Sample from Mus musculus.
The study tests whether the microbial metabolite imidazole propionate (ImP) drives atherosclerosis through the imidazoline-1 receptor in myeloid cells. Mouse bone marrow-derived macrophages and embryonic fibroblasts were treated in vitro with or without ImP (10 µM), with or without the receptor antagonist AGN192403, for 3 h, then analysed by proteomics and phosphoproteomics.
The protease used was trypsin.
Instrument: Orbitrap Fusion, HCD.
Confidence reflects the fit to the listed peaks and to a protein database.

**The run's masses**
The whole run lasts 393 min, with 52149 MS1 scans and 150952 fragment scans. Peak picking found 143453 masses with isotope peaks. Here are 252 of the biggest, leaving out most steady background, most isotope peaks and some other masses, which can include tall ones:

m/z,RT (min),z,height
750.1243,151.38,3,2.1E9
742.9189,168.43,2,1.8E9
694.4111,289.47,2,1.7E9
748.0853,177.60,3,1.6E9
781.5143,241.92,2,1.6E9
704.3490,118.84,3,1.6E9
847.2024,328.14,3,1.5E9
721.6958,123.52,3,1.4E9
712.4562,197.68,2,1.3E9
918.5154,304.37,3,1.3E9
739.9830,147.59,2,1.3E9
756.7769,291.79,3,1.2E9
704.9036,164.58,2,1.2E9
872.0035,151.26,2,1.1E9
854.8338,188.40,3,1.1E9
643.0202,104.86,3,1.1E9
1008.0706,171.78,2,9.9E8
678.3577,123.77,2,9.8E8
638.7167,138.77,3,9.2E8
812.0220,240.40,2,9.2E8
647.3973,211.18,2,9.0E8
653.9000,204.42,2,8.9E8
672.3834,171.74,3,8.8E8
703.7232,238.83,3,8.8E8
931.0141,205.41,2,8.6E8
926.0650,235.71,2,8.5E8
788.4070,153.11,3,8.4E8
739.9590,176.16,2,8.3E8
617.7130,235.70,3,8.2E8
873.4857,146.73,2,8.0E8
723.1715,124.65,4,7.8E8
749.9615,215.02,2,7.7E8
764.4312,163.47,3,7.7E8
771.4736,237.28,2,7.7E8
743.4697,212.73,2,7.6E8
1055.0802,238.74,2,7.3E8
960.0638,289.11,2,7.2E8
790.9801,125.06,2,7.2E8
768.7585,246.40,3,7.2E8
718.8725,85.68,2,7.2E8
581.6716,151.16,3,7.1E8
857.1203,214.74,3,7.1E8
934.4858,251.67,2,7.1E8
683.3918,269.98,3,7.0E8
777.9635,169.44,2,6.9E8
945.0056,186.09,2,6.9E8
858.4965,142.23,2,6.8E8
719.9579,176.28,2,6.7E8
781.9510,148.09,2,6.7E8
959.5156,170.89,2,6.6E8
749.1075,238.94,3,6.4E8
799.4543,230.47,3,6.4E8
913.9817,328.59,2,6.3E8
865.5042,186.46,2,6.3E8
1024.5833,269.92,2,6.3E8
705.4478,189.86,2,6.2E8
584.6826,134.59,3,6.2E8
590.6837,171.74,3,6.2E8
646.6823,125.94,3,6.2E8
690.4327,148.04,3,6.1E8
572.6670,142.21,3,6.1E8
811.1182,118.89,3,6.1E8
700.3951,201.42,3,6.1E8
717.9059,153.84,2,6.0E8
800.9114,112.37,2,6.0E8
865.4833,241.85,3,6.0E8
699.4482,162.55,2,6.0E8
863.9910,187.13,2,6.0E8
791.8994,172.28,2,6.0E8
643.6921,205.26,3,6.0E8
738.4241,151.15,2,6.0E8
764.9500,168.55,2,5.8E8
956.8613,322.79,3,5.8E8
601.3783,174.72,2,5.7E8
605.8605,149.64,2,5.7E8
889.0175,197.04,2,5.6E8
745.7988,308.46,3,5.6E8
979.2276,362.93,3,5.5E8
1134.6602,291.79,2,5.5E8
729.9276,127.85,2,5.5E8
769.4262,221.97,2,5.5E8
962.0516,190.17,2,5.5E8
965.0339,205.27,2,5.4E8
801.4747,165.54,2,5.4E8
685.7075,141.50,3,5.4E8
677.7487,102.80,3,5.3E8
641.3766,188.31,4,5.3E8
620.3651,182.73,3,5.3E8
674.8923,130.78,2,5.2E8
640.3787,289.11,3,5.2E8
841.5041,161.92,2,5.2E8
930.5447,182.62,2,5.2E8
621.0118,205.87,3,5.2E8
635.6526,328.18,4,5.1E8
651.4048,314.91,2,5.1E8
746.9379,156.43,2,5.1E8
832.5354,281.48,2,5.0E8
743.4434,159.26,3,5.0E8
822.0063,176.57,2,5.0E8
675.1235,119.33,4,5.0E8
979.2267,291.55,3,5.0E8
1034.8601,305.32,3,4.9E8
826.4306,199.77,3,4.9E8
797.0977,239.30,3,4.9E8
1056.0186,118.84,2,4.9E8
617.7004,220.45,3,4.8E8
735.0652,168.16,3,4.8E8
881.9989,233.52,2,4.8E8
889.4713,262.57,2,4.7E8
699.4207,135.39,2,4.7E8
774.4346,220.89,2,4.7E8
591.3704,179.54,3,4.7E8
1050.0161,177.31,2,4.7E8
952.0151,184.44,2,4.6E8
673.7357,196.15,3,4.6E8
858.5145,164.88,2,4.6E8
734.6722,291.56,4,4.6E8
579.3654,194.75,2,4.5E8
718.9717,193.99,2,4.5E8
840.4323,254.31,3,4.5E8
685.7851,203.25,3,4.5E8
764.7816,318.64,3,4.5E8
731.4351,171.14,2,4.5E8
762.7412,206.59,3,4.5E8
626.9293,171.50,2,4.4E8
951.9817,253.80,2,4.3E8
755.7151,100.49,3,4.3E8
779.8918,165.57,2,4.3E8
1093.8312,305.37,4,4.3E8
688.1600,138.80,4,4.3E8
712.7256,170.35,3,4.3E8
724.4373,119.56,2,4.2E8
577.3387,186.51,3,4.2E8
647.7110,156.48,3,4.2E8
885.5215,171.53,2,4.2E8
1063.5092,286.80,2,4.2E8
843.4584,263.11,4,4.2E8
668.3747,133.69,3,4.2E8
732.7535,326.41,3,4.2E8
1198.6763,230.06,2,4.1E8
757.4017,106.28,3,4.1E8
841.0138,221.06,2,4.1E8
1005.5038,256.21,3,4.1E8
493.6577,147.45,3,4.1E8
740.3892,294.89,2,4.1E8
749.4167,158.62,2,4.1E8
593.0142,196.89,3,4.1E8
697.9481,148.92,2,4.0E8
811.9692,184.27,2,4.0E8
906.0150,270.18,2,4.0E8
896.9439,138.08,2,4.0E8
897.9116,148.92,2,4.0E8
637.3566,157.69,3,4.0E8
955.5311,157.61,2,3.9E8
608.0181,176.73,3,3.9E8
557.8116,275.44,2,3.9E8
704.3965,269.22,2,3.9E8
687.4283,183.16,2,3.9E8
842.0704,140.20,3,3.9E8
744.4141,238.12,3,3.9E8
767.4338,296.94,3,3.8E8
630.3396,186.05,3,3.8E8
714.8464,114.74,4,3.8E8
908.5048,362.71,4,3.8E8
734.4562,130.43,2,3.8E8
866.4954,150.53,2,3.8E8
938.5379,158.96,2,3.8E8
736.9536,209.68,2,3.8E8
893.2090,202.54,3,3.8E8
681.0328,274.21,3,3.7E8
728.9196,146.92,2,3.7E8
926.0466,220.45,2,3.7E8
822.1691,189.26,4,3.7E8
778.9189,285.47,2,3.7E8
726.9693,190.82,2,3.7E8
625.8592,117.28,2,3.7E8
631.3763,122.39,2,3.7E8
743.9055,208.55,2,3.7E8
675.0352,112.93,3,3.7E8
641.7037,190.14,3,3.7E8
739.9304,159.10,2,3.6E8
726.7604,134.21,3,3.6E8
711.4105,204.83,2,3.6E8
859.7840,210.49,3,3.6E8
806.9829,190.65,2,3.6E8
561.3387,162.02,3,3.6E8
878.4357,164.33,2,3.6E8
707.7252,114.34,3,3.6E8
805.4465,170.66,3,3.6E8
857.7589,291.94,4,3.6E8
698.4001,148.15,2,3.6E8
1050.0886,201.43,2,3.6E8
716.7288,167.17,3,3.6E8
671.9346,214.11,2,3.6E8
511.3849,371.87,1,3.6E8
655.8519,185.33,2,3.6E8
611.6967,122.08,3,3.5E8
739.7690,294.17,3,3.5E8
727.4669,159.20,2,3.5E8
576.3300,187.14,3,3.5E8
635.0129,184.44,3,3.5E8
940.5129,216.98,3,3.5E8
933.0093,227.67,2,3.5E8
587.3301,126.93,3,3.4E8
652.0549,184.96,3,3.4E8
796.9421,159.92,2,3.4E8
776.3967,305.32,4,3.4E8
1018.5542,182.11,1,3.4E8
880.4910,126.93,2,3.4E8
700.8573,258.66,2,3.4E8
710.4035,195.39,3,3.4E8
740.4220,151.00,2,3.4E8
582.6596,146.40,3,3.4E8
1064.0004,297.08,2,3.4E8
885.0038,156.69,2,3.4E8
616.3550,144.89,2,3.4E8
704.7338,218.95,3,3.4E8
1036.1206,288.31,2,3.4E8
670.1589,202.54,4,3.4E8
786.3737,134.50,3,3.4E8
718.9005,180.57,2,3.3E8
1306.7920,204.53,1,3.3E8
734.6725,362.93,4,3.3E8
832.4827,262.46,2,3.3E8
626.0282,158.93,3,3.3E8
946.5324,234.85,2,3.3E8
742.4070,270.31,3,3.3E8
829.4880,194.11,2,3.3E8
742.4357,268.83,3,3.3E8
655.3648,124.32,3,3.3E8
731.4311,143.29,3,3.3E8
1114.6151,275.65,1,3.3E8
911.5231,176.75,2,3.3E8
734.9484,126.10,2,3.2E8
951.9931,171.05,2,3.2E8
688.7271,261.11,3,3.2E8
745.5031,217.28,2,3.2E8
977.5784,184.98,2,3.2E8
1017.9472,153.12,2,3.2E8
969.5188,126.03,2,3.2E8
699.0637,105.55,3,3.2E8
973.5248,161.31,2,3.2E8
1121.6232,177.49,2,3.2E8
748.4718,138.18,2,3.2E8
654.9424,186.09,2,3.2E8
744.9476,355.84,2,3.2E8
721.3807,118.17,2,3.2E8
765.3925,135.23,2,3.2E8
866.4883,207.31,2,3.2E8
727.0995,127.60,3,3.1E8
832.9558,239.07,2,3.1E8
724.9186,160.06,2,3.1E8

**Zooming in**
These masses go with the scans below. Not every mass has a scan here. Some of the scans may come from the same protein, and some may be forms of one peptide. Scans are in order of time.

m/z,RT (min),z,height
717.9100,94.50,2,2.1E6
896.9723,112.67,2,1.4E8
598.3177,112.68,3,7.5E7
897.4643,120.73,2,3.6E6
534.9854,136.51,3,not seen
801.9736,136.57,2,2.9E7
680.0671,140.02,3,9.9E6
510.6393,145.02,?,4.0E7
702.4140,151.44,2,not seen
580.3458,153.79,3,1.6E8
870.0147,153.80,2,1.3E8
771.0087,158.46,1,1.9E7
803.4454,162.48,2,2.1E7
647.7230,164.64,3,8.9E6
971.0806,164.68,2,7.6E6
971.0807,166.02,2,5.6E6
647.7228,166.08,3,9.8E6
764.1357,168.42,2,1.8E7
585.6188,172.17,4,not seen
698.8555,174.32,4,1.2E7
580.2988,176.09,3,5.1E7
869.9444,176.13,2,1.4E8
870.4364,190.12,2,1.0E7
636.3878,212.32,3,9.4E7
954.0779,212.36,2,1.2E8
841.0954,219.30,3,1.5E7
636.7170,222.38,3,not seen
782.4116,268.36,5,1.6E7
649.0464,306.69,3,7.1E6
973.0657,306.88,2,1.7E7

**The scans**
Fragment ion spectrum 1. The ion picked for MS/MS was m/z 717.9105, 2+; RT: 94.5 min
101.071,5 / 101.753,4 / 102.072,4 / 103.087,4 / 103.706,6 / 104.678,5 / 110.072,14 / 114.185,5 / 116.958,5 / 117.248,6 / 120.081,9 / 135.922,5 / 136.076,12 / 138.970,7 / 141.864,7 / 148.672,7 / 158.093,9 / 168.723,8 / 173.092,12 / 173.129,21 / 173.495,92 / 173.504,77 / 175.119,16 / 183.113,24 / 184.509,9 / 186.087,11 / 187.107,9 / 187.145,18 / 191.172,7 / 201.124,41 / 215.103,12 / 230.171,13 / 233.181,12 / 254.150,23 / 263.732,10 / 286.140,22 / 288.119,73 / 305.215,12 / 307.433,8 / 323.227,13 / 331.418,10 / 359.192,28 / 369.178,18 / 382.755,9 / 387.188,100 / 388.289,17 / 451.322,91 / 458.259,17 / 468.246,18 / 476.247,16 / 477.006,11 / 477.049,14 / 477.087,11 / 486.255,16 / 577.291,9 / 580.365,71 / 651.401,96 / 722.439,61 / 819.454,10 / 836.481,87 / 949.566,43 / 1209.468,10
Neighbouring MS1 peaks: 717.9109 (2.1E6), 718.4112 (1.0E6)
Peptide call: VTADVINAAEK[+304.2071], probability 99%
From: D-3-phosphoglycerate dehydrogenase (Phgdh, Q61753)
Marked peaks: 387.188 b4+, 651.401 y3+, 451.322 y1+, 836.481 y5+, 288.119 TAD internal, 580.365 y2+, 722.439 y4+, 949.566 y6+, 201.124 b2+, 359.192 a4+, 183.113 b2-H2O+, 254.150 b3-H2O+, 286.140 ADV internal, 173.129 a2+, 468.246 b5-H2O+, 369.178 b4-H2O+, 458.259 a5+, 486.255 b5+, 173.092 TA internal, 305.215 cleaved tag, 215.103 DV internal, 186.087 NA internal, 819.454 y5-NH3+, 187.107 DV-CO internal, 158.093 NA-CO internal

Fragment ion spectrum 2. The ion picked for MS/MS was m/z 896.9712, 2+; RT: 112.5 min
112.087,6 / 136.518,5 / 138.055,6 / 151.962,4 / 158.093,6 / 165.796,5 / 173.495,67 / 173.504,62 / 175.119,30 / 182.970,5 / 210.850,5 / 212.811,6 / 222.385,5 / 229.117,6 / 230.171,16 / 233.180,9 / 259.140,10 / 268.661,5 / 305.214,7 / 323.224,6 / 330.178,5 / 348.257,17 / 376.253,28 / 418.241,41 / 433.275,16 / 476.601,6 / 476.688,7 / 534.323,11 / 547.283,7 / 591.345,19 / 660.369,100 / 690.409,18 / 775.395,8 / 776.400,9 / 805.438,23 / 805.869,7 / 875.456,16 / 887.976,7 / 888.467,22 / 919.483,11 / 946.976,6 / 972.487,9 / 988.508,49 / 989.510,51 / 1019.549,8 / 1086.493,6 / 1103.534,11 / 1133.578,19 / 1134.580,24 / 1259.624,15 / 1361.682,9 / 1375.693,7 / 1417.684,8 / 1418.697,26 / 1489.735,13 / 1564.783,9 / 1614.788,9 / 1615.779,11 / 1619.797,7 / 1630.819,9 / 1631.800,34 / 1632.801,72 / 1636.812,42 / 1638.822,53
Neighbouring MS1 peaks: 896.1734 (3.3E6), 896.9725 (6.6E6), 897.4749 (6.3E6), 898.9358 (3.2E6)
Peptide call: [+304.2071]-AGTGVDNVDLEAATR, probability 99%
From: D-3-phosphoglycerate dehydrogenase (Phgdh, Q61753)
Marked peaks: 660.369 y6+, 989.510 y9+ isotope, 988.508 y9+, 418.241 y4+, 175.119 y1+, 376.253 b1+, 1134.580 b9+ isotope, 805.438 b6+, 888.467 p-NH3++, 1133.578 b9+, 591.345 b4+, 690.409 b5+, 348.257 a1+, 433.275 b2+, 1259.624 y12+, 534.323 b3+, 1103.534 y10+, 919.483 b7+, 259.140 y2-NH3+, 775.395 y7+, 1417.684 y14+, 887.976 p-H2O++, 1375.693 b11+, 305.214 cleaved tag, 547.283 y5+, 112.087 Imm-R-NH3, 158.093 y1-NH3+, 229.117 DL internal, 330.178 y3-NH3+

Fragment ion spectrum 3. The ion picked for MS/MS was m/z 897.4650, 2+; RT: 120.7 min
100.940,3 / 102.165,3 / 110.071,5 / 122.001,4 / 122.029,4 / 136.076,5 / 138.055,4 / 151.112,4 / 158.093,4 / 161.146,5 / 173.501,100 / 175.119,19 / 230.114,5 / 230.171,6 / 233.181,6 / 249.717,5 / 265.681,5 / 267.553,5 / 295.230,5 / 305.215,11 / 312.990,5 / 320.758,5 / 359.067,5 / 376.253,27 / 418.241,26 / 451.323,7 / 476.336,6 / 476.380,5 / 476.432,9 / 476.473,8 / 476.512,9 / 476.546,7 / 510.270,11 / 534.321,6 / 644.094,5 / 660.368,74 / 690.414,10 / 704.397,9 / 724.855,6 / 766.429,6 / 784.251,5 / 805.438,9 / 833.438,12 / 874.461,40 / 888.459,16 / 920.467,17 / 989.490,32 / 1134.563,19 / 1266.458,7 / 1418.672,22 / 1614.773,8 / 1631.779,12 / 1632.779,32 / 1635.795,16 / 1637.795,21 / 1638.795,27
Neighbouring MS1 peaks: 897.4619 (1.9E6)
Relative to scan 2, the neutral mass is about 0.99 Da heavier. Shared peaks include scan 2's b1+, b3+, b5+, b6+, y1+, y4+ and y6+. Moved by the same mass: scan 2's b7+ to 920.467, b9+ to 1134.563, y9+ to 989.490, y14+ to 1418.672.
Peptide call: [+304.2071]-AGTGVDN[+0.9840]VDLEAATR, probability 99%
From: D-3-phosphoglycerate dehydrogenase (Phgdh, Q61753)
Marked peaks: 660.368 y6+, 874.461 y8+, 989.490 y9+, 376.253 b1+, 418.241 y4+, 1418.672 y14+, 1134.563 b9+, 175.119 y1+, 920.467 b7+, 888.459 p-H2O++, 305.215 cleaved tag, 690.414 b5+, 805.438 b6+, 534.321 b3+, 158.093 y1-NH3+

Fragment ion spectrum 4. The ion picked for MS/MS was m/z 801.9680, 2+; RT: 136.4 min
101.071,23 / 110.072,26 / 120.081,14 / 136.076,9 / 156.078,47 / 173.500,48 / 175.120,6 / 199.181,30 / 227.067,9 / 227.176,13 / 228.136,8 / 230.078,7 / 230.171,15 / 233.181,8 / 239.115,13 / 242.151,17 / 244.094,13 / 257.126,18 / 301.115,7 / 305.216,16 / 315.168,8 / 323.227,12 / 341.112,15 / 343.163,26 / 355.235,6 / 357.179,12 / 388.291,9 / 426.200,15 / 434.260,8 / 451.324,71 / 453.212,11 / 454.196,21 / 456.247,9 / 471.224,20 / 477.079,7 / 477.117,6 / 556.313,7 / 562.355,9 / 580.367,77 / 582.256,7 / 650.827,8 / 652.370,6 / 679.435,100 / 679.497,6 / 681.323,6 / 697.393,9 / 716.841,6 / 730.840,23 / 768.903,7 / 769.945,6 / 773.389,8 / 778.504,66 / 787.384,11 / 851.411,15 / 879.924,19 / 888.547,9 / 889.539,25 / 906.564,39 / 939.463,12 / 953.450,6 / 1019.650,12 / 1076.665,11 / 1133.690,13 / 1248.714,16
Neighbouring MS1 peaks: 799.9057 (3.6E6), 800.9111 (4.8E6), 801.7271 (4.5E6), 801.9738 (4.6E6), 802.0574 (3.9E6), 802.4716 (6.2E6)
Peptide call: ILQDGGLQVVEK[+304.2071], probability 90%
From: D-3-phosphoglycerate dehydrogenase (Phgdh, Q61753)
Marked peaks: 679.435 y3+, 580.367 y2+, 451.324 y1+, 778.504 y4+, 906.564 y5+, 199.181 a2+, 343.163 DGGL internal, 889.539 y5-NH3+, 101.071 Imm-Q, 242.151 LQ internal, 305.216 cleaved tag, 1248.714 y9+, 244.094 QD internal, 227.176 b2+, 1133.690 y8+, 1019.650 y6+, 357.179 LQD internal, 1076.665 y7+, 888.547 y5-H2O+, 456.247 QVVE internal, 697.393 b7+, 562.355 y2-H2O+, 228.136 QV internal, 301.115 QDG internal, 230.078 DGG internal, 355.235 b3+

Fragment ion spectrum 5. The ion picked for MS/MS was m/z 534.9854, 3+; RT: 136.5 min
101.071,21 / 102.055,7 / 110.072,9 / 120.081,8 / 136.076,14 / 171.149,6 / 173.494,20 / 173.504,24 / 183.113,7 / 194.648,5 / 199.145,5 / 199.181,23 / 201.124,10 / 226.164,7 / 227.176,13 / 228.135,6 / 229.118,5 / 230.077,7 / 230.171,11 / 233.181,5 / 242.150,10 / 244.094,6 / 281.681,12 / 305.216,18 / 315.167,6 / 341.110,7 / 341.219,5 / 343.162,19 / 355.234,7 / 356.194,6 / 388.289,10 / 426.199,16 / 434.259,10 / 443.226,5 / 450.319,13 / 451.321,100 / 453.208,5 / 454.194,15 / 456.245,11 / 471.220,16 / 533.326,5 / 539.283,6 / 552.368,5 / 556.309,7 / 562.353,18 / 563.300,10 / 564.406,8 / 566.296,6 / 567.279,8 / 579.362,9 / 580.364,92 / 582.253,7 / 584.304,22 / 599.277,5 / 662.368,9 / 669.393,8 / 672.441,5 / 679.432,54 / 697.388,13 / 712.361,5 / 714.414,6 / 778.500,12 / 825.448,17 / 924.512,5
The same neutral mass as scan 4, in a different charge state and at about the same time. Recurring here: scan 4's b2+, b3+, b7+, y1+, y2+, y3+ and y4+.
Peptide call: ILQDGGLQVVEK[+304.2071], probability 99%
From: D-3-phosphoglycerate dehydrogenase (Phgdh, Q61753)
Marked peaks: 451.321 y1+, 580.364 y2+, 679.432 y3+, 199.181 a2+, 584.304 b6+, 101.071 Imm-Q, 343.162 DGGL internal, 305.216 cleaved tag, 562.353 y2-H2O+, 825.448 b8+, 697.388 b7+, 227.176 b2+, 281.681 y2-H2O++, 778.500 y4+, 456.245 QVVE internal, 242.150 LQ internal, 201.124 VE-CO internal, 567.279 b6-NH3+, 669.393 a7+, 230.077 DGG internal, 102.055 Imm-E, 355.234 b3+, 556.309 a6+, 226.164 y1++, 244.094 QD internal, 566.296 b6-H2O+, 356.194 GGLQ internal, 171.149 VV-CO internal, 228.135 QV internal, 341.219 LQV internal, 229.118 VE internal, 199.145 VV internal, 924.512 b9+

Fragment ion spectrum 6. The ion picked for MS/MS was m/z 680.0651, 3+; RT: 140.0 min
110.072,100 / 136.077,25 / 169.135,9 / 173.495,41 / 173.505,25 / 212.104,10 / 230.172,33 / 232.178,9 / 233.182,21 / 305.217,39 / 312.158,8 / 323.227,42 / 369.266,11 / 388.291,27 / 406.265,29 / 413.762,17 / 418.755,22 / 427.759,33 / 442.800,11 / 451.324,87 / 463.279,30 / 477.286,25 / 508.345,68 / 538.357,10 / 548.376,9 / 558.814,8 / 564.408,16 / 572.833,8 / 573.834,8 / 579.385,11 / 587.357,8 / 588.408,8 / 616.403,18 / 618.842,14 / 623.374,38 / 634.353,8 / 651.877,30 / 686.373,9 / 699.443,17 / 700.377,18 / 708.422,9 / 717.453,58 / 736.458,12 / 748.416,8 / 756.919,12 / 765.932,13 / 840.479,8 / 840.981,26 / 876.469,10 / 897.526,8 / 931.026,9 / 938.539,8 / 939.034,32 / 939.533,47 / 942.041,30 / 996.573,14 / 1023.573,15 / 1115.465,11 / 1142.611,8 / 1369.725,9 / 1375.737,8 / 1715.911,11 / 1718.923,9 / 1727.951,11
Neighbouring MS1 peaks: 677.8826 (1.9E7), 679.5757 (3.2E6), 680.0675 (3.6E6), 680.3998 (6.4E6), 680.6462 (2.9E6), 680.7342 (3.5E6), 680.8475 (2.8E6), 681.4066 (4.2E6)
Peptide call: [+304.2071]-K[+304.2071]FMGTELN[+0.9840]GK[+304.2071], probability 99%
From: D-3-phosphoglycerate dehydrogenase (Phgdh, Q61753)
Marked peaks: 451.324 y1+, 508.345 y2+, 305.217 cleaved tag, 623.374 y3+, 651.877 b6++, 1023.573 y7+, 765.932 b8++, 736.458 y4+, 442.800 b2++, 369.266 b1++, 708.422 b7++, 587.357 b5++

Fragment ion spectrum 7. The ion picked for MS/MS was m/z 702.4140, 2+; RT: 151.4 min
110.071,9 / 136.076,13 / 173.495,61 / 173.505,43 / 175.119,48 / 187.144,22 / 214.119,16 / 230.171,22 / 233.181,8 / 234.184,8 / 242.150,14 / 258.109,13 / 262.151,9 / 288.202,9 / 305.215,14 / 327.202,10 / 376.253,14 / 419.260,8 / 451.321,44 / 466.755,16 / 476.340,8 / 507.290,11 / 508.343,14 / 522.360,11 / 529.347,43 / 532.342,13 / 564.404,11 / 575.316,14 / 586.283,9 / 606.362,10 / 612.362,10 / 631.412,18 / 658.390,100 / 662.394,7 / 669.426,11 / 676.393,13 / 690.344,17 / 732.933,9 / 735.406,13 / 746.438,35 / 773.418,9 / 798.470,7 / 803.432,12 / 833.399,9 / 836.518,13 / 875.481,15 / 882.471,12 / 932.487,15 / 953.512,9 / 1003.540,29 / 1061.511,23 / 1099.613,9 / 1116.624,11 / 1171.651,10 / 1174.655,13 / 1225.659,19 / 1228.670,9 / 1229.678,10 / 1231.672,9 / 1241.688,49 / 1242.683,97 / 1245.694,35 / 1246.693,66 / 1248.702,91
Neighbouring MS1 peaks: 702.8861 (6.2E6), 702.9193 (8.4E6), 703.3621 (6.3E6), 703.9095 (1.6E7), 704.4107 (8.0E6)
Peptide call: [+304.2071]-GGIVDEGALLR, probability 99%
From: D-3-phosphoglycerate dehydrogenase (Phgdh, Q61753)
Marked peaks: 658.390 y6+, 175.119 y1+, 529.347 y5+, 746.438 b5+, 1003.540 b8+, 631.412 b4+, 875.481 b6+, 305.215 cleaved tag, 242.150 GAL internal, 258.109 EGA internal, 532.342 b3+, 1116.624 b9+, 288.202 y2+, 773.418 y7+, 419.260 b2+

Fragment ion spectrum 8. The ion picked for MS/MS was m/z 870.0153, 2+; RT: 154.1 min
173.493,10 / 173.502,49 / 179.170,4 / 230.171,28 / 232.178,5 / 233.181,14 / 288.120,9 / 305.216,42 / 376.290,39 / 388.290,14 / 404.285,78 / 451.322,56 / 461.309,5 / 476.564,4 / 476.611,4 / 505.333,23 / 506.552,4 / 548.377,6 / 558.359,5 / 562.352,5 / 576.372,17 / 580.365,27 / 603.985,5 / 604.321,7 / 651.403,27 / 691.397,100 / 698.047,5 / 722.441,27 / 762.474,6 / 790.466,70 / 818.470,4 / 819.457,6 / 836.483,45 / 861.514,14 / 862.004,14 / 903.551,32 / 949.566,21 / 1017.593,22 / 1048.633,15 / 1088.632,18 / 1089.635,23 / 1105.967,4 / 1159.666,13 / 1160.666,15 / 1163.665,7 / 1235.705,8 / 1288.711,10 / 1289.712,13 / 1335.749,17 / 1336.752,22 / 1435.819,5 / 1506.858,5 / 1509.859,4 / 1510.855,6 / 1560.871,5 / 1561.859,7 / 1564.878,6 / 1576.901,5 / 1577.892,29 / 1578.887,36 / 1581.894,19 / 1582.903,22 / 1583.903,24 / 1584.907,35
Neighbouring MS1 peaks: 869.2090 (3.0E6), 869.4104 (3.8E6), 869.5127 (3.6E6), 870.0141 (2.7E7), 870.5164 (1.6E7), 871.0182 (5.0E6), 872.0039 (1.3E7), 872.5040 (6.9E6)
Compared with scan 1, this peptide measures about 304.21 Da heavier. Recurring here: that scan's y1+, y2+, y3+, y4+, y5+ and y6+. Moved by the same mass: scan 1's b2+ to 505.333, b4+ to 691.397, b5+ to 790.466.
Peptide call: [+304.2071]-VTADVINAAEK[+304.2071], probability 99%
From: D-3-phosphoglycerate dehydrogenase (Phgdh, Q61753)
Marked peaks: 691.397 b4+, 404.285 b1+, 790.466 b5+, 451.322 y1+, 836.483 y5+, 305.216 cleaved tag, 376.290 a1+, 903.551 b6+, 651.403 y3+, 580.365 y2+, 722.441 y4+, 505.333 b2+, 1089.635 b8+ isotope, 1336.752 y10+ isotope, 1017.593 b7+, 949.566 y6+, 1088.632 b8+, 1335.749 y10+, 576.372 b3+, 1160.666 b9+ isotope, 1048.633 y7+, 1159.666 b9+, 1289.712 b10+ isotope, 1288.711 b10+, 288.120 TAD internal, 1163.665 y8+, 762.474 a5+, 548.377 a3+, 819.457 y5-NH3+, 562.352 y2-H2O+, 558.359 b3-H2O+, 818.470 y5-H2O+

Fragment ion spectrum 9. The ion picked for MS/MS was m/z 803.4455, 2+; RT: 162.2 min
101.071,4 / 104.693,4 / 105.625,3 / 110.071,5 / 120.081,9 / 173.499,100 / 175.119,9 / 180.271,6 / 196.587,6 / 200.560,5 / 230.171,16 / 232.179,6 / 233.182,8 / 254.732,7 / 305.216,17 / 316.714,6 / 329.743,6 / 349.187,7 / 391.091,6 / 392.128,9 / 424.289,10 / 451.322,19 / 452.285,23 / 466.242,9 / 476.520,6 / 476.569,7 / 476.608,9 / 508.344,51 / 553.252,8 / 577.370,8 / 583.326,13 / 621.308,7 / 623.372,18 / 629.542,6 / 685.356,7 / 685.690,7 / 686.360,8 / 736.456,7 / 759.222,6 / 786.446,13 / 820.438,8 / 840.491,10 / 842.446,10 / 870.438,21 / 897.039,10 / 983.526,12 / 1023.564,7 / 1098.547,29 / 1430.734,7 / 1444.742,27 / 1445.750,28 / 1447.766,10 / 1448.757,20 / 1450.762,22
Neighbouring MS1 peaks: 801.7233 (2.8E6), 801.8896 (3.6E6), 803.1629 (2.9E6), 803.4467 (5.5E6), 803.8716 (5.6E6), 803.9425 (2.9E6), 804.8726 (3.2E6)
Against scan 6, the neutral mass is about 432.30 Da lighter. The peaks in common include that scan's y1+, y2+, y3+, y4+ and y7+.
Peptide call: [+304.2071]-FMGTELN[+0.9840]GK[+304.2071], probability 99%
From: D-3-phosphoglycerate dehydrogenase (Phgdh, Q61753)
Marked peaks: 508.344 y2+, 1098.547 b7+, 452.285 b1+, 870.438 b5+, 451.322 y1+, 623.372 y3+, 305.216 cleaved tag, 583.326 b2+, 983.526 b6+, 842.446 a5+, 424.289 a1+, 120.081 Imm-F, 736.456 y4+, 1023.564 y7+

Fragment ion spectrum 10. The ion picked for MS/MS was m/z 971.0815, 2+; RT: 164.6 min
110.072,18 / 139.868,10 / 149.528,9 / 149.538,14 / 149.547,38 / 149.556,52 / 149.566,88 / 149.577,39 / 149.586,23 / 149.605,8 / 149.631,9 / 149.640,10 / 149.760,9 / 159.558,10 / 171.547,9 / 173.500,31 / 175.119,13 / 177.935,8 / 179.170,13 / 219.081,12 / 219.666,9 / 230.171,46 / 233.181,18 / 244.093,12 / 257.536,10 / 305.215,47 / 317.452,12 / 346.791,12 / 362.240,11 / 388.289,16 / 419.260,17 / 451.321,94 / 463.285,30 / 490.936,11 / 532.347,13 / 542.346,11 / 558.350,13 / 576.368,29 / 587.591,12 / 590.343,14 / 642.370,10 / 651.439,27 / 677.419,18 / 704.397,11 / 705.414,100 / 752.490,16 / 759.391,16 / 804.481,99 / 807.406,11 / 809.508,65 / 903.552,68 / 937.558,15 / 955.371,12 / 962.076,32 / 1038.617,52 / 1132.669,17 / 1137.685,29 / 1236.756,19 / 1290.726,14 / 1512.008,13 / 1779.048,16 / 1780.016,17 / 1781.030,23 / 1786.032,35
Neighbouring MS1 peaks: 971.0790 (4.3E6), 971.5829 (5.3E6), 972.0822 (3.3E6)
Peptide call: [+304.2071]-GTIQ[+0.9840]VVTQGTSLK[+304.2071], probability 99%
From: D-3-phosphoglycerate dehydrogenase (Phgdh, Q61753)
Marked peaks: 705.414 b4+, 804.481 b5+, 451.321 y1+, 903.552 b6+, 809.508 y5+, 1038.617 y7+, 305.215 cleaved tag, 962.076 p-H2O++, 463.285 b2+, 1137.685 y8+, 576.368 b3+, 651.439 y3+, 1236.756 y9+, 677.419 a4+, 1132.669 b8+, 752.490 y4+, 1290.726 b10+, 362.240 b1+

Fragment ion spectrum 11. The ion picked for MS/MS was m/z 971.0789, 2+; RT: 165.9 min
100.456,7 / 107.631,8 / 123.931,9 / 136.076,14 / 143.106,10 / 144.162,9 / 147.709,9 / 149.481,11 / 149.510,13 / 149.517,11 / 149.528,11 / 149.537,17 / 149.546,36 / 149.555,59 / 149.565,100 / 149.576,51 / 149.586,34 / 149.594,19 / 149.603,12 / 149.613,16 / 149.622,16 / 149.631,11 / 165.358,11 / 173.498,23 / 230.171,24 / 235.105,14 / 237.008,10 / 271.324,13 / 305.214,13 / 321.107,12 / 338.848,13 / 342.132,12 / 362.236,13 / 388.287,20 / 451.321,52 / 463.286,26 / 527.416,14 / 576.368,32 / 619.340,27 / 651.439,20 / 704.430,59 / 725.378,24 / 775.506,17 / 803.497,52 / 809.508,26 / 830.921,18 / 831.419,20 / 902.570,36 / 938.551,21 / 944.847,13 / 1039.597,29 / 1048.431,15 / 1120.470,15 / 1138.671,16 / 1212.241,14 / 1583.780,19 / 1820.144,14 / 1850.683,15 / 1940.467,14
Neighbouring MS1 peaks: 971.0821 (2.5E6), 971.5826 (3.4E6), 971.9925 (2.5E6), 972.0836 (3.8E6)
The same precursor as scan 10. A modification may sit on another residue here, which would move the fragments between the two sites. Recurring here: that scan's b1+, b2+, b3+, y1+, y3+ and y5+.
Peptide call: [+304.2071]-GTIQVVTQ[+0.9840]GTSLK[+304.2071], probability 99%
From: D-3-phosphoglycerate dehydrogenase (Phgdh, Q61753)
Marked peaks: 704.430 b4+, 451.321 y1+, 803.497 b5+, 902.570 b6+, 576.368 b3+, 1039.597 y7+, 463.286 b2+, 809.508 y5+, 938.551 y6+, 651.439 y3+, 775.506 a5+, 1138.671 y8+, 305.214 cleaved tag, 362.236 b1+

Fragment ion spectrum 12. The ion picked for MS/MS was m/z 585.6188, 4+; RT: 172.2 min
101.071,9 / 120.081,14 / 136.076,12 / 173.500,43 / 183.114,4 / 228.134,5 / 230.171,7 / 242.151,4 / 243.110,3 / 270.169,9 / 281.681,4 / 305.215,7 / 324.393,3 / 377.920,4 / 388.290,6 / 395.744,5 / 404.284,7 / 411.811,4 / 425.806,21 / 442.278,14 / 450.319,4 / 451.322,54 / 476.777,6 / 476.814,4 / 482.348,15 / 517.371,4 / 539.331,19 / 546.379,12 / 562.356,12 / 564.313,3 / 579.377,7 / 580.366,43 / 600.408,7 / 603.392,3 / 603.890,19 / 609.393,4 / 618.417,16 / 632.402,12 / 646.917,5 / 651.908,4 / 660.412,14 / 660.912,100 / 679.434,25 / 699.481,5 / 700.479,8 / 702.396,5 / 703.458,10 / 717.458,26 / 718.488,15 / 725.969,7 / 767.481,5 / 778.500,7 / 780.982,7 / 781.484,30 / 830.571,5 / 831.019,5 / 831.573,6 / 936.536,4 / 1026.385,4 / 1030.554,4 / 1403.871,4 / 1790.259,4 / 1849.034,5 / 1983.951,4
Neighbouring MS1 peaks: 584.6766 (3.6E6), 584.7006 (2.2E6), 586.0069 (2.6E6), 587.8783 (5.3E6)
Against scan 5, this peptide measures about 736.51 Da heavier. Recurring here: that scan's y1+, y2+, y3+ and y4+.
Peptide call: [+304.2071]-K[+304.2071]ILQDGGLQVVEK[+304.2071], probability 99%
From: D-3-phosphoglycerate dehydrogenase (Phgdh, Q61753)
Marked peaks: 660.912 b7++, 451.322 y1+, 580.366 y2+, 781.484 b9++, 717.458 b8++, 679.434 y3+, 425.806 b2++, 603.890 b5++, 482.348 b3++, 632.402 b6++, 546.379 b4++, 562.356 y2-H2O+, 101.071 Imm-Q, 305.215 cleaved tag, 778.500 y4+, 831.019 b10++, 228.134 QV internal, 651.908 b7-H2O++, 281.681 y2-H2O++, 242.151 LQ internal

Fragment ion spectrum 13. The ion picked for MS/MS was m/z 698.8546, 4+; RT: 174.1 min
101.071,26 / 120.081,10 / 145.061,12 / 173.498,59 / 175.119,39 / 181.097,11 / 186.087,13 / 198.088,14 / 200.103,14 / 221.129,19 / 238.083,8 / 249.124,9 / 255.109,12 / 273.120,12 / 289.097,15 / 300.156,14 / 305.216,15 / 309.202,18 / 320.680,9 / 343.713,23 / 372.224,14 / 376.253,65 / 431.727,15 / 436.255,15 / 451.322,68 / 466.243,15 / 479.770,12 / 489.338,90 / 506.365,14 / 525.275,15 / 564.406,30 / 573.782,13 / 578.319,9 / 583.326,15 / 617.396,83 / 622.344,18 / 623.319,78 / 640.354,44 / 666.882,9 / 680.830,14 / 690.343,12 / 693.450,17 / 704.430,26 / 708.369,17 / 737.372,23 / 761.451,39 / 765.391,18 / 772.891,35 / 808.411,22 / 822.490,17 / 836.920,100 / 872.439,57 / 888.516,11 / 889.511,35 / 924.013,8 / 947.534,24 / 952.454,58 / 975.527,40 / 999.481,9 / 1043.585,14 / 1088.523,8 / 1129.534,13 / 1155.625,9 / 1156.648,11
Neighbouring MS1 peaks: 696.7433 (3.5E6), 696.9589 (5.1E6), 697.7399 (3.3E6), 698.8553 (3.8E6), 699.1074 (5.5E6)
Peptide call: [+304.2071]-ALQSGQC[+57.0215]AGAALDVFTEEPPRDR, probability 99%
From: D-3-phosphoglycerate dehydrogenase (Phgdh, Q61753)
Marked peaks: 836.920 y15++, 489.338 b2+, 617.396 b3+, 623.319 y10++, 376.253 b1+, 952.454 y17++, 872.439 y16++, 640.354 y5+, 175.119 y1+, 761.451 b5+, 772.891 y13++, 889.511 b6+, 704.430 b4+, 101.071 Imm-Q, 737.372 y12++, 808.411 y14++, 221.129 FT-CO internal, 622.344 y5-H2O+, 466.243 PPRD internal, 289.097 QC[+57.0215] internal, 305.216 cleaved tag, 680.830 y11++, 300.156 ALD internal, 200.103 AGA internal, 573.782 y9++, 186.087 GQ internal, 1129.534 y9-NH3+, 145.061 SG internal, 273.120 y2-NH3+, 120.081 Imm-F, 320.680 y5++, 249.124 FT internal, 999.481 y8+

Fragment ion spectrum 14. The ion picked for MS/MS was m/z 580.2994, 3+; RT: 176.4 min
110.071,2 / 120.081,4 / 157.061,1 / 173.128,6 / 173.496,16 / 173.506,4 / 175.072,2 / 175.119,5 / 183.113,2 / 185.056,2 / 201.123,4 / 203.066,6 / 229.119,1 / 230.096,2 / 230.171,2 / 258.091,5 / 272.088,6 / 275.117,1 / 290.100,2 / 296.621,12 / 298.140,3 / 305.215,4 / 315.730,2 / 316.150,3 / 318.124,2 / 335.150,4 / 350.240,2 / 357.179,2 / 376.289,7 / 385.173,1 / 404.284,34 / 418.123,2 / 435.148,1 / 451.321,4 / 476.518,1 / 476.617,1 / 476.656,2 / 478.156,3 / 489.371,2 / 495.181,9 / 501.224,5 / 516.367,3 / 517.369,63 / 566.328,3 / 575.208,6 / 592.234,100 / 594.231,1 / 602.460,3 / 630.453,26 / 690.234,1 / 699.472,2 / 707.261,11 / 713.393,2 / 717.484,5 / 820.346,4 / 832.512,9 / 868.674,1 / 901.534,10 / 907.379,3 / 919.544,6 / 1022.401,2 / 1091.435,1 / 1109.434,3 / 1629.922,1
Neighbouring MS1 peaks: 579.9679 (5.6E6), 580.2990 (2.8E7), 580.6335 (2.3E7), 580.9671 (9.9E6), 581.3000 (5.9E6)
Peptide call: [+304.2071]-VLISDSLDPC[+57.0215]C[+57.0215]R, probability 99%
From: D-3-phosphoglycerate dehydrogenase (Phgdh, Q61753)
Marked peaks: 592.234 y4+, 517.369 b2+, 404.284 b1+, 630.453 b3+, 296.621 y4++, 707.261 y5+, 901.534 b6-H2O+, 832.512 b5+, 495.181 y3+, 376.289 a1+, 272.088 SDS-H2O internal, 919.544 b6+, 575.208 y4-NH3+, 173.128 IS-CO internal, 203.066 SD internal, 258.091 PC[+57.0215] internal, 717.484 b4+, 175.119 y1+, 335.150 y2+, 305.215 cleaved tag, 201.123 IS internal, 820.346 y6+, 478.156 y3-NH3+, 907.379 y7+, 1109.434 y9+, 298.140 ISD-H2O internal, 602.460 a3+, 316.150 ISD internal, 1022.401 y8+, 489.371 a2+, 230.096 PC[+57.0215]-CO internal, 699.472 b4-H2O+, 185.056 SD-H2O internal, 290.100 SDS internal, 418.123 PC[+57.0215]C[+57.0215] internal, 318.124 y2-NH3+, 183.113 IS-H2O internal, 175.072 SD-CO internal, 690.234 y5-NH3+, 1091.435 y9-H2O+, 229.119 LD internal

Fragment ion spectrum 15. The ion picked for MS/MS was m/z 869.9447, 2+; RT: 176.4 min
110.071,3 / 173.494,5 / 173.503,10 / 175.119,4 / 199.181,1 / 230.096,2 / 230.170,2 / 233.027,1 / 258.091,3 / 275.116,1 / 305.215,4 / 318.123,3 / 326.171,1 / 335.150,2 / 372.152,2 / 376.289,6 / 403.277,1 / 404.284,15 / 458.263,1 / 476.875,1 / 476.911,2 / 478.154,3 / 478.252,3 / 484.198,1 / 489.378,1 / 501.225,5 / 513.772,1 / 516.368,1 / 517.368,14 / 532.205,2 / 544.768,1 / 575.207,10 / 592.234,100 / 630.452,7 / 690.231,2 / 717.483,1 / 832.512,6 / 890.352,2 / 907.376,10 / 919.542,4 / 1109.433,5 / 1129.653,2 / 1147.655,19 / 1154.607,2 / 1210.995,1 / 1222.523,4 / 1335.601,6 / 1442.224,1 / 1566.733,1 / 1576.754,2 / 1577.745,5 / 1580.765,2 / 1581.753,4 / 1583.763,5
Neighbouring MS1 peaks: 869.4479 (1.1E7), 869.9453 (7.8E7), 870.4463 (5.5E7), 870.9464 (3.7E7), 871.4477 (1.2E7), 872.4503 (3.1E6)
The same neutral mass as scan 14, at another charge and at about the same time. The peaks in common include that scan's b4+, b5+, b6+, y1+, y2+, y4+, y7+ and y9+.
Peptide call: [+304.2071]-VLISDSLDPC[+57.0215]C[+57.0215]R, probability 99%
From: D-3-phosphoglycerate dehydrogenase (Phgdh, Q61753)
Marked peaks: 592.234 y4+, 1147.655 b8+, 404.284 b1+, 517.368 b2+, 575.207 y4-NH3+, 907.376 y7+, 630.452 b3+, 376.289 a1+, 1335.601 y11+, 832.512 b5+, 1109.433 y9+, 1222.523 y10+, 305.215 cleaved tag, 175.119 y1+, 919.542 b6+, 478.154 y3-NH3+, 258.091 PC[+57.0215] internal, 318.123 y2-NH3+, 335.150 y2+, 1129.653 b8-H2O+, 690.231 y5-NH3+, 230.096 PC[+57.0215]-CO internal, 890.352 y7-NH3+, 717.483 b4+, 489.378 a2+, 326.171 LDP internal

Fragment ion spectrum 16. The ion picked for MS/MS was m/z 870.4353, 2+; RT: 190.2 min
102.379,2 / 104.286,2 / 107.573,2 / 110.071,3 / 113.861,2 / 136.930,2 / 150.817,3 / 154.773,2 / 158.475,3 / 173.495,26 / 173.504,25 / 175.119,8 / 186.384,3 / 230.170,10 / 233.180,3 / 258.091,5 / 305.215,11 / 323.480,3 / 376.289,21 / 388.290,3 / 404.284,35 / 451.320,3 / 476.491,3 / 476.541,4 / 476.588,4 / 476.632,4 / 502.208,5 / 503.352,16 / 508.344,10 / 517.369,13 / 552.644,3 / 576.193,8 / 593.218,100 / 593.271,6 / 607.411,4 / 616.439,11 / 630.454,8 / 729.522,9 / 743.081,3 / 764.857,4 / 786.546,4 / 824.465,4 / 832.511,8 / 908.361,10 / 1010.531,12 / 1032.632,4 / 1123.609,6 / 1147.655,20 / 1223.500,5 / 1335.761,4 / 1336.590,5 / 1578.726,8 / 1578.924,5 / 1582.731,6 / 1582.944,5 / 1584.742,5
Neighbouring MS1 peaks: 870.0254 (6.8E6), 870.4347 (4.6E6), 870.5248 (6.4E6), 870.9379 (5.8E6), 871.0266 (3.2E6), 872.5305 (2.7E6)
Peptide call: no reliable match

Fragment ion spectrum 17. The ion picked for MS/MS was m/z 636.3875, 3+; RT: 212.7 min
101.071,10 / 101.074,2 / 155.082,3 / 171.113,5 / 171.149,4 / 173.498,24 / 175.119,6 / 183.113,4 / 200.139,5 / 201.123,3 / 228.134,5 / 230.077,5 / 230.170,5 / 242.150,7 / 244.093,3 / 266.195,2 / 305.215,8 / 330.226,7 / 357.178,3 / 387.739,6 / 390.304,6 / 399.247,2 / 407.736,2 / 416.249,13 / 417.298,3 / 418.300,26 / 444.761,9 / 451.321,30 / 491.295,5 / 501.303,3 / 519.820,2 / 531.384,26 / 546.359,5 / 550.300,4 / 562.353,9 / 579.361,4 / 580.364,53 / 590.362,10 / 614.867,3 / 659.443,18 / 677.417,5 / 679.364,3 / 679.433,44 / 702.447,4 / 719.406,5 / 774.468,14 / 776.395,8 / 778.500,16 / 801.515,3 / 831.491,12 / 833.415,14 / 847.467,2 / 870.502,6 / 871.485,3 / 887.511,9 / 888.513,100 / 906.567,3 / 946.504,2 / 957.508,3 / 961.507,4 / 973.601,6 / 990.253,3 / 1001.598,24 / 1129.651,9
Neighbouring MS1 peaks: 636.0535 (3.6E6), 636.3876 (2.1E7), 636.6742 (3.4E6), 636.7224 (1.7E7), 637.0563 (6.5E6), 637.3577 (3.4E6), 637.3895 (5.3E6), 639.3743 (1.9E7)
Against scan 5, this peptide measures about 304.21 Da heavier. The peaks in common include that scan's y1+, y2+, y3+ and y4+. Moved by the same mass: scan 5's b2+ to 531.384, b3+ to 659.443, b6+ to 888.513, b7+ to 1001.598, b8+ to 1129.651.
Peptide call: [+304.2071]-ILQDGGLQVVEK[+304.2071], probability 99%
From: D-3-phosphoglycerate dehydrogenase (Phgdh, Q61753)
Marked peaks: 888.513 b6+, 580.364 y2+, 679.433 y3+, 451.321 y1+, 531.384 b2+, 418.300 b1+, 1001.598 b7+, 659.443 b3+, 778.500 y4+, 774.468 b4+, 831.491 b5+, 101.071 Imm-Q, 1129.651 b8+, 562.353 y2-H2O+, 305.215 cleaved tag, 242.150 LQ internal, 390.304 a1+, 870.502 b6-H2O+, 973.601 a7+, 200.139 QV-CO internal, 228.134 QV internal, 230.077 DGG internal, 171.113 GL internal, 871.485 b6-NH3+, 357.178 LQD internal, 244.093 QD internal, 906.567 y5+

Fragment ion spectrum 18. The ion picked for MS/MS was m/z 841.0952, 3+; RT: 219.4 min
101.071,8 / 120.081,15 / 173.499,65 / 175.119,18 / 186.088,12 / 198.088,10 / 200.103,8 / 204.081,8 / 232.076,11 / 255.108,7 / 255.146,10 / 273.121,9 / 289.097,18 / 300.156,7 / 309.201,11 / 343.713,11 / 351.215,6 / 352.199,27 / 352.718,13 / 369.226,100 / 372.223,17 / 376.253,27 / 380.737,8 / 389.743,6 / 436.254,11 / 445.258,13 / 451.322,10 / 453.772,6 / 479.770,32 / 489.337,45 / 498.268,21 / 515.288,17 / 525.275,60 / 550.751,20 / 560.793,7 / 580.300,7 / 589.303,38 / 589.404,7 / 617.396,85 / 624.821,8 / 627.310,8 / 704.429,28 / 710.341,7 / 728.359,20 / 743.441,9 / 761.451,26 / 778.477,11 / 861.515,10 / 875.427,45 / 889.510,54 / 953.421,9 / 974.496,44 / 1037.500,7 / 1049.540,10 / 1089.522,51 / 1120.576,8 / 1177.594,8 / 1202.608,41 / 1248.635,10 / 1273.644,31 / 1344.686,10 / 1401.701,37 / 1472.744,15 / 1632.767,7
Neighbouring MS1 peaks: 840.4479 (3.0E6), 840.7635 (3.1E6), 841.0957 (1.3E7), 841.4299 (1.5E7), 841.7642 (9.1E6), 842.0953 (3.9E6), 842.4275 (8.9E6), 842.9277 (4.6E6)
Against scan 13, this peptide measures about 271.13 Da lighter. Recurring here: that scan's b1+, b2+, b3+, b4+, b5+, b6+ and y1+. Moved by the same mass: that scan's y5+ to 369.226 (y3+ here), y8+ to 728.359 (y6+ here).
Peptide call: [+304.2071]-ALQSGQC[+57.0215]AGAALDVFTEEPPR, probability 99%
From: D-3-phosphoglycerate dehydrogenase (Phgdh, Q61753)
Marked peaks: 369.226 y3+, 617.396 b3+, 889.510 b6+, 1089.522 y9+, 875.427 y7+, 489.337 b2+, 974.496 y8+, 1202.608 y10+, 1401.701 y13+, 1273.644 y11+, 704.429 b4+, 376.253 b1+, 352.199 y3-NH3+, 761.451 b5+, 498.268 y4+, 728.359 y6+, 289.097 QC[+57.0215] internal, 175.119 y1+, 1472.744 y14+, 120.081 Imm-F, 186.088 GQ internal, 232.076 C[+57.0215]A internal, 255.146 y2-NH3+, 1248.635 b10+, 1344.686 y12+, 1049.540 b7+, 861.515 a6+, 273.121 QSG internal, 743.441 b5-H2O+, 1120.576 b8+, 627.310 y5+, 1177.594 b9+, 101.071 Imm-Q, 200.103 AGA internal, 204.081 C[+57.0215]A-CO internal, 1632.767 y15+, 300.156 ALD internal, 589.404 a3+, 255.108 QSG-H2O internal, 351.215 y3-H2O+

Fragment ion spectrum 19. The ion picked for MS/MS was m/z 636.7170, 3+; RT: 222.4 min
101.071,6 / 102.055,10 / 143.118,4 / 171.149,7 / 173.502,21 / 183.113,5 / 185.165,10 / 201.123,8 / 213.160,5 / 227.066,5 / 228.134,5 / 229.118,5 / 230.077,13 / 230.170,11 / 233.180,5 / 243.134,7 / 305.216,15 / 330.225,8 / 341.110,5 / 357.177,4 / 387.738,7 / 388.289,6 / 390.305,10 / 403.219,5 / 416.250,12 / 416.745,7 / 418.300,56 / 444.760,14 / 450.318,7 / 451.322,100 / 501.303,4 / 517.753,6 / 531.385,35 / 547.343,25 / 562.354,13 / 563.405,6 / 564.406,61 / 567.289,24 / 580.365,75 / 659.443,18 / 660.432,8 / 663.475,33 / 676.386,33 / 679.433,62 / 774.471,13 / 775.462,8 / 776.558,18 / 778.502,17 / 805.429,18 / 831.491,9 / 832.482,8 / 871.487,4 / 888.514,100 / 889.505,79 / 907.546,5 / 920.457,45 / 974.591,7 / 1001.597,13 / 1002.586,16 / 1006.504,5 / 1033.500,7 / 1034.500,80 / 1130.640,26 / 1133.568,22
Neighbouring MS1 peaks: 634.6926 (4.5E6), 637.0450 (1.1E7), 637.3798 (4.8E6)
Compared with scan 17, this peptide measures about 0.99 Da heavier. Recurring here: scan 17's b4+, b5+, b6+, b7+, y1+, y2+, y3+ and y4+. Moved by the same mass: scan 17's b8+ to 1130.640, y5+ to 907.546.
Peptide call: [+304.2071]-ILQDGGLQ[+0.9840]VVEK[+304.2071], probability 99%
From: D-3-phosphoglycerate dehydrogenase (Phgdh, Q61753)
Marked peaks: 451.322 y1+, 888.514 b6+, 580.365 y2+, 679.433 y3+, 418.300 b1+, 531.385 b2+, 1130.640 b8+, 659.443 b3+, 778.502 y4+, 305.216 cleaved tag, 1001.597 b7+, 230.077 DGG internal, 562.354 y2-H2O+, 774.471 b4+, 390.305 a1+, 102.055 Imm-E, 831.491 b5+, 201.123 Q[+0.9840]V-CO internal, 243.134 LQ[+0.9840] internal, 101.071 Imm-Q, 229.118 Q[+0.9840]V internal, 228.134 GGL internal, 907.546 y5+, 871.487 b6-NH3+, 357.177 LQD internal

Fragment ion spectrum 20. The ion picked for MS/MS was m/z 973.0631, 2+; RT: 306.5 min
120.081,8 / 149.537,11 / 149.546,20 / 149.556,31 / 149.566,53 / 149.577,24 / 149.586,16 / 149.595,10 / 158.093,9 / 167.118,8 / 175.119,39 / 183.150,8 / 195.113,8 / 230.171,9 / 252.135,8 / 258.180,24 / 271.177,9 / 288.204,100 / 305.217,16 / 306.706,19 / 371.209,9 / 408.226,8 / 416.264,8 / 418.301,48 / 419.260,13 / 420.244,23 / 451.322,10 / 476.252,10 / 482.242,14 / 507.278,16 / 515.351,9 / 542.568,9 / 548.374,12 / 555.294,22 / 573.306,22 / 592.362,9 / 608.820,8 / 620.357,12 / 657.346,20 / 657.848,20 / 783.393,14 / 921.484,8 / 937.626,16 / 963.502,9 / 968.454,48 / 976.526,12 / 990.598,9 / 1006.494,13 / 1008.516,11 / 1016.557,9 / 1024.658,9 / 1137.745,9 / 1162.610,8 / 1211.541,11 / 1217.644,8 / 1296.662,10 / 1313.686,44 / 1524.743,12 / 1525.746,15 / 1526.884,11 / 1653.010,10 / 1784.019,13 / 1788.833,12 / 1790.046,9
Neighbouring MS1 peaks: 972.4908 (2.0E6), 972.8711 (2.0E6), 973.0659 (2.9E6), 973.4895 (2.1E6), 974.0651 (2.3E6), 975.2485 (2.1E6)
Peptide call: [+304.2071]-NAGTC[+57.0215]LSPAVIVGLLR, probability 90%
From: D-3-phosphoglycerate dehydrogenase (Phgdh, Q61753)
Marked peaks: 288.204 y2+, 175.119 y1+, 305.217 cleaved tag, 937.626 y9+, 419.260 b1+, 1526.884 y15+, 1008.516 b7+, 271.177 y2-NH3+, 1137.745 y11+, 158.093 y1-NH3+, 1024.658 y10+, 921.484 b6+
Apparently also in the isolation window: [+304.2071]-DSLLQDGEFTMDLR/2 at m/z 972.49, with 507.278 b2+, 620.357 b3+, 968.454 y8+, 1211.541 y10+, 1524.743 y13+

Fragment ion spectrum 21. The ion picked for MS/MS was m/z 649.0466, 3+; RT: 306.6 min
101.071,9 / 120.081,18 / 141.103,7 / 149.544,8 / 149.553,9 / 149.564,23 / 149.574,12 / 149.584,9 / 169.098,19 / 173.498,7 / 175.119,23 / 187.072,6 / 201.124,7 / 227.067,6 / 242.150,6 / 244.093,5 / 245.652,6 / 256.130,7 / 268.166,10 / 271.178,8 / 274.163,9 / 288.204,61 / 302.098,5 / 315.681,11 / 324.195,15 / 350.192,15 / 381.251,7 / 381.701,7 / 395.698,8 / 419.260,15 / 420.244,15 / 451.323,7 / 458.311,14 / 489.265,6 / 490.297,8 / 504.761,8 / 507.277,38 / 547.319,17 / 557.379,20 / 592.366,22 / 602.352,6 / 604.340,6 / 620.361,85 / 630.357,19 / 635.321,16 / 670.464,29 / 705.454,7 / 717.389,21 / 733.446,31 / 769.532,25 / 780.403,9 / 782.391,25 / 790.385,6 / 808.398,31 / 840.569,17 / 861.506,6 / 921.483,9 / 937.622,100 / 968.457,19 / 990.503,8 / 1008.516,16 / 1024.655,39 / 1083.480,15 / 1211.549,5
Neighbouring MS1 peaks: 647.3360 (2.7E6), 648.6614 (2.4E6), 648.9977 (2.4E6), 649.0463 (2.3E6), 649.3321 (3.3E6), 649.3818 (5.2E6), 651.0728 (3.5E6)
Same neutral mass as scan 20, in a different charge state and at about the same time. Shared peaks include that scan's b1+, b6+, b7+, y1+, y2+, y9+ and y10+.
Peptide call: [+304.2071]-NAGTC[+57.0215]LSPAVIVGLLR, probability 99%
From: D-3-phosphoglycerate dehydrogenase (Phgdh, Q61753)
Marked peaks: 937.622 y9+, 288.204 y2+, 1024.655 y10+, 808.398 b5+, 670.464 y6+, 769.532 y7+, 175.119 y1+, 557.379 y5+, 630.357 b4-H2O+, 169.098 PA internal, 840.569 y8+, 547.319 b3+, 1008.516 b7+, 419.260 b1+, 458.311 y4+, 268.166 PAV internal, 921.483 b6+, 780.403 a5+, 490.297 b2+, 990.503 b7-H2O+, 271.178 y2-NH3+, 201.124 LS internal, 381.251 PAVI internal, 256.130 SPA internal, 141.103 PA-CO internal, 790.385 b5-H2O+

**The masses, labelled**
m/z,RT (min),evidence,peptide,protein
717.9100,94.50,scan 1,VTADVINAAEK[+304.2071],Phgdh
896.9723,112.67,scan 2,[+304.2071]-AGTGVDNVDLEAATR,Phgdh
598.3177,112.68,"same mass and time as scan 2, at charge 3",[+304.2071]-AGTGVDNVDLEAATR,Phgdh
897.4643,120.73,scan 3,[+304.2071]-AGTGVDN[+0.9840]VDLEAATR,Phgdh
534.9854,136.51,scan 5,ILQDGGLQVVEK[+304.2071],Phgdh
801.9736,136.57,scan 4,ILQDGGLQVVEK[+304.2071],Phgdh
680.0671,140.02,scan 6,[+304.2071]-K[+304.2071]FMGTELN[+0.9840]GK[+304.2071],Phgdh
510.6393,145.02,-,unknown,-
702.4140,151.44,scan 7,[+304.2071]-GGIVDEGALLR,Phgdh
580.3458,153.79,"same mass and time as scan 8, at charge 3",[+304.2071]-VTADVINAAEK[+304.2071],Phgdh
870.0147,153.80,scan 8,[+304.2071]-VTADVINAAEK[+304.2071],Phgdh
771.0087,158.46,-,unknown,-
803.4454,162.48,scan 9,[+304.2071]-FMGTELN[+0.9840]GK[+304.2071],Phgdh
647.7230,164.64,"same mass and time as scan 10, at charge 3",[+304.2071]-GTIQ[+0.9840]VVTQGTSLK[+304.2071],Phgdh
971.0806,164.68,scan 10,[+304.2071]-GTIQ[+0.9840]VVTQGTSLK[+304.2071],Phgdh
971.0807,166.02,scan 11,[+304.2071]-GTIQVVTQ[+0.9840]GTSLK[+304.2071],Phgdh
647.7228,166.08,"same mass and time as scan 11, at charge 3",[+304.2071]-GTIQVVTQ[+0.9840]GTSLK[+304.2071],Phgdh
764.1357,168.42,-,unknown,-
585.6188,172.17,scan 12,[+304.2071]-K[+304.2071]ILQDGGLQVVEK[+304.2071],Phgdh
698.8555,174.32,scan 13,[+304.2071]-ALQSGQC[+57.0215]AGAALDVFTEEPPRDR,Phgdh
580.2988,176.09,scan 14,[+304.2071]-VLISDSLDPC[+57.0215]C[+57.0215]R,Phgdh
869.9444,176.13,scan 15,[+304.2071]-VLISDSLDPC[+57.0215]C[+57.0215]R,Phgdh
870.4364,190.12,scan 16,unknown,-
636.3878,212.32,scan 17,[+304.2071]-ILQDGGLQVVEK[+304.2071],Phgdh
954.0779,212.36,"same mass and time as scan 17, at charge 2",[+304.2071]-ILQDGGLQVVEK[+304.2071],Phgdh
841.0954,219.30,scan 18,[+304.2071]-ALQSGQC[+57.0215]AGAALDVFTEEPPR,Phgdh
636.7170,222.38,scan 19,[+304.2071]-ILQDGGLQ[+0.9840]VVEK[+304.2071],Phgdh
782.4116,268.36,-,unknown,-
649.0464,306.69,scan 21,[+304.2071]-NAGTC[+57.0215]LSPAVIVGLLR,Phgdh
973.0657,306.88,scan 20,[+304.2071]-NAGTC[+57.0215]LSPAVIVGLLR,Phgdh

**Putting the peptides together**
- Scans 1, 2, 3, 4, 5, 6, 7, 8, 9, 10, 11, 12, 13, 14, 15, 17, 18, 19, 20 and 21: 12 peptides of D-3-phosphoglycerate dehydrogenase (Phgdh, Q61753). These scans cover residues 9-33, 59-69, 76-90, 137-146, 237-270 and 352-380 of its 533 residues.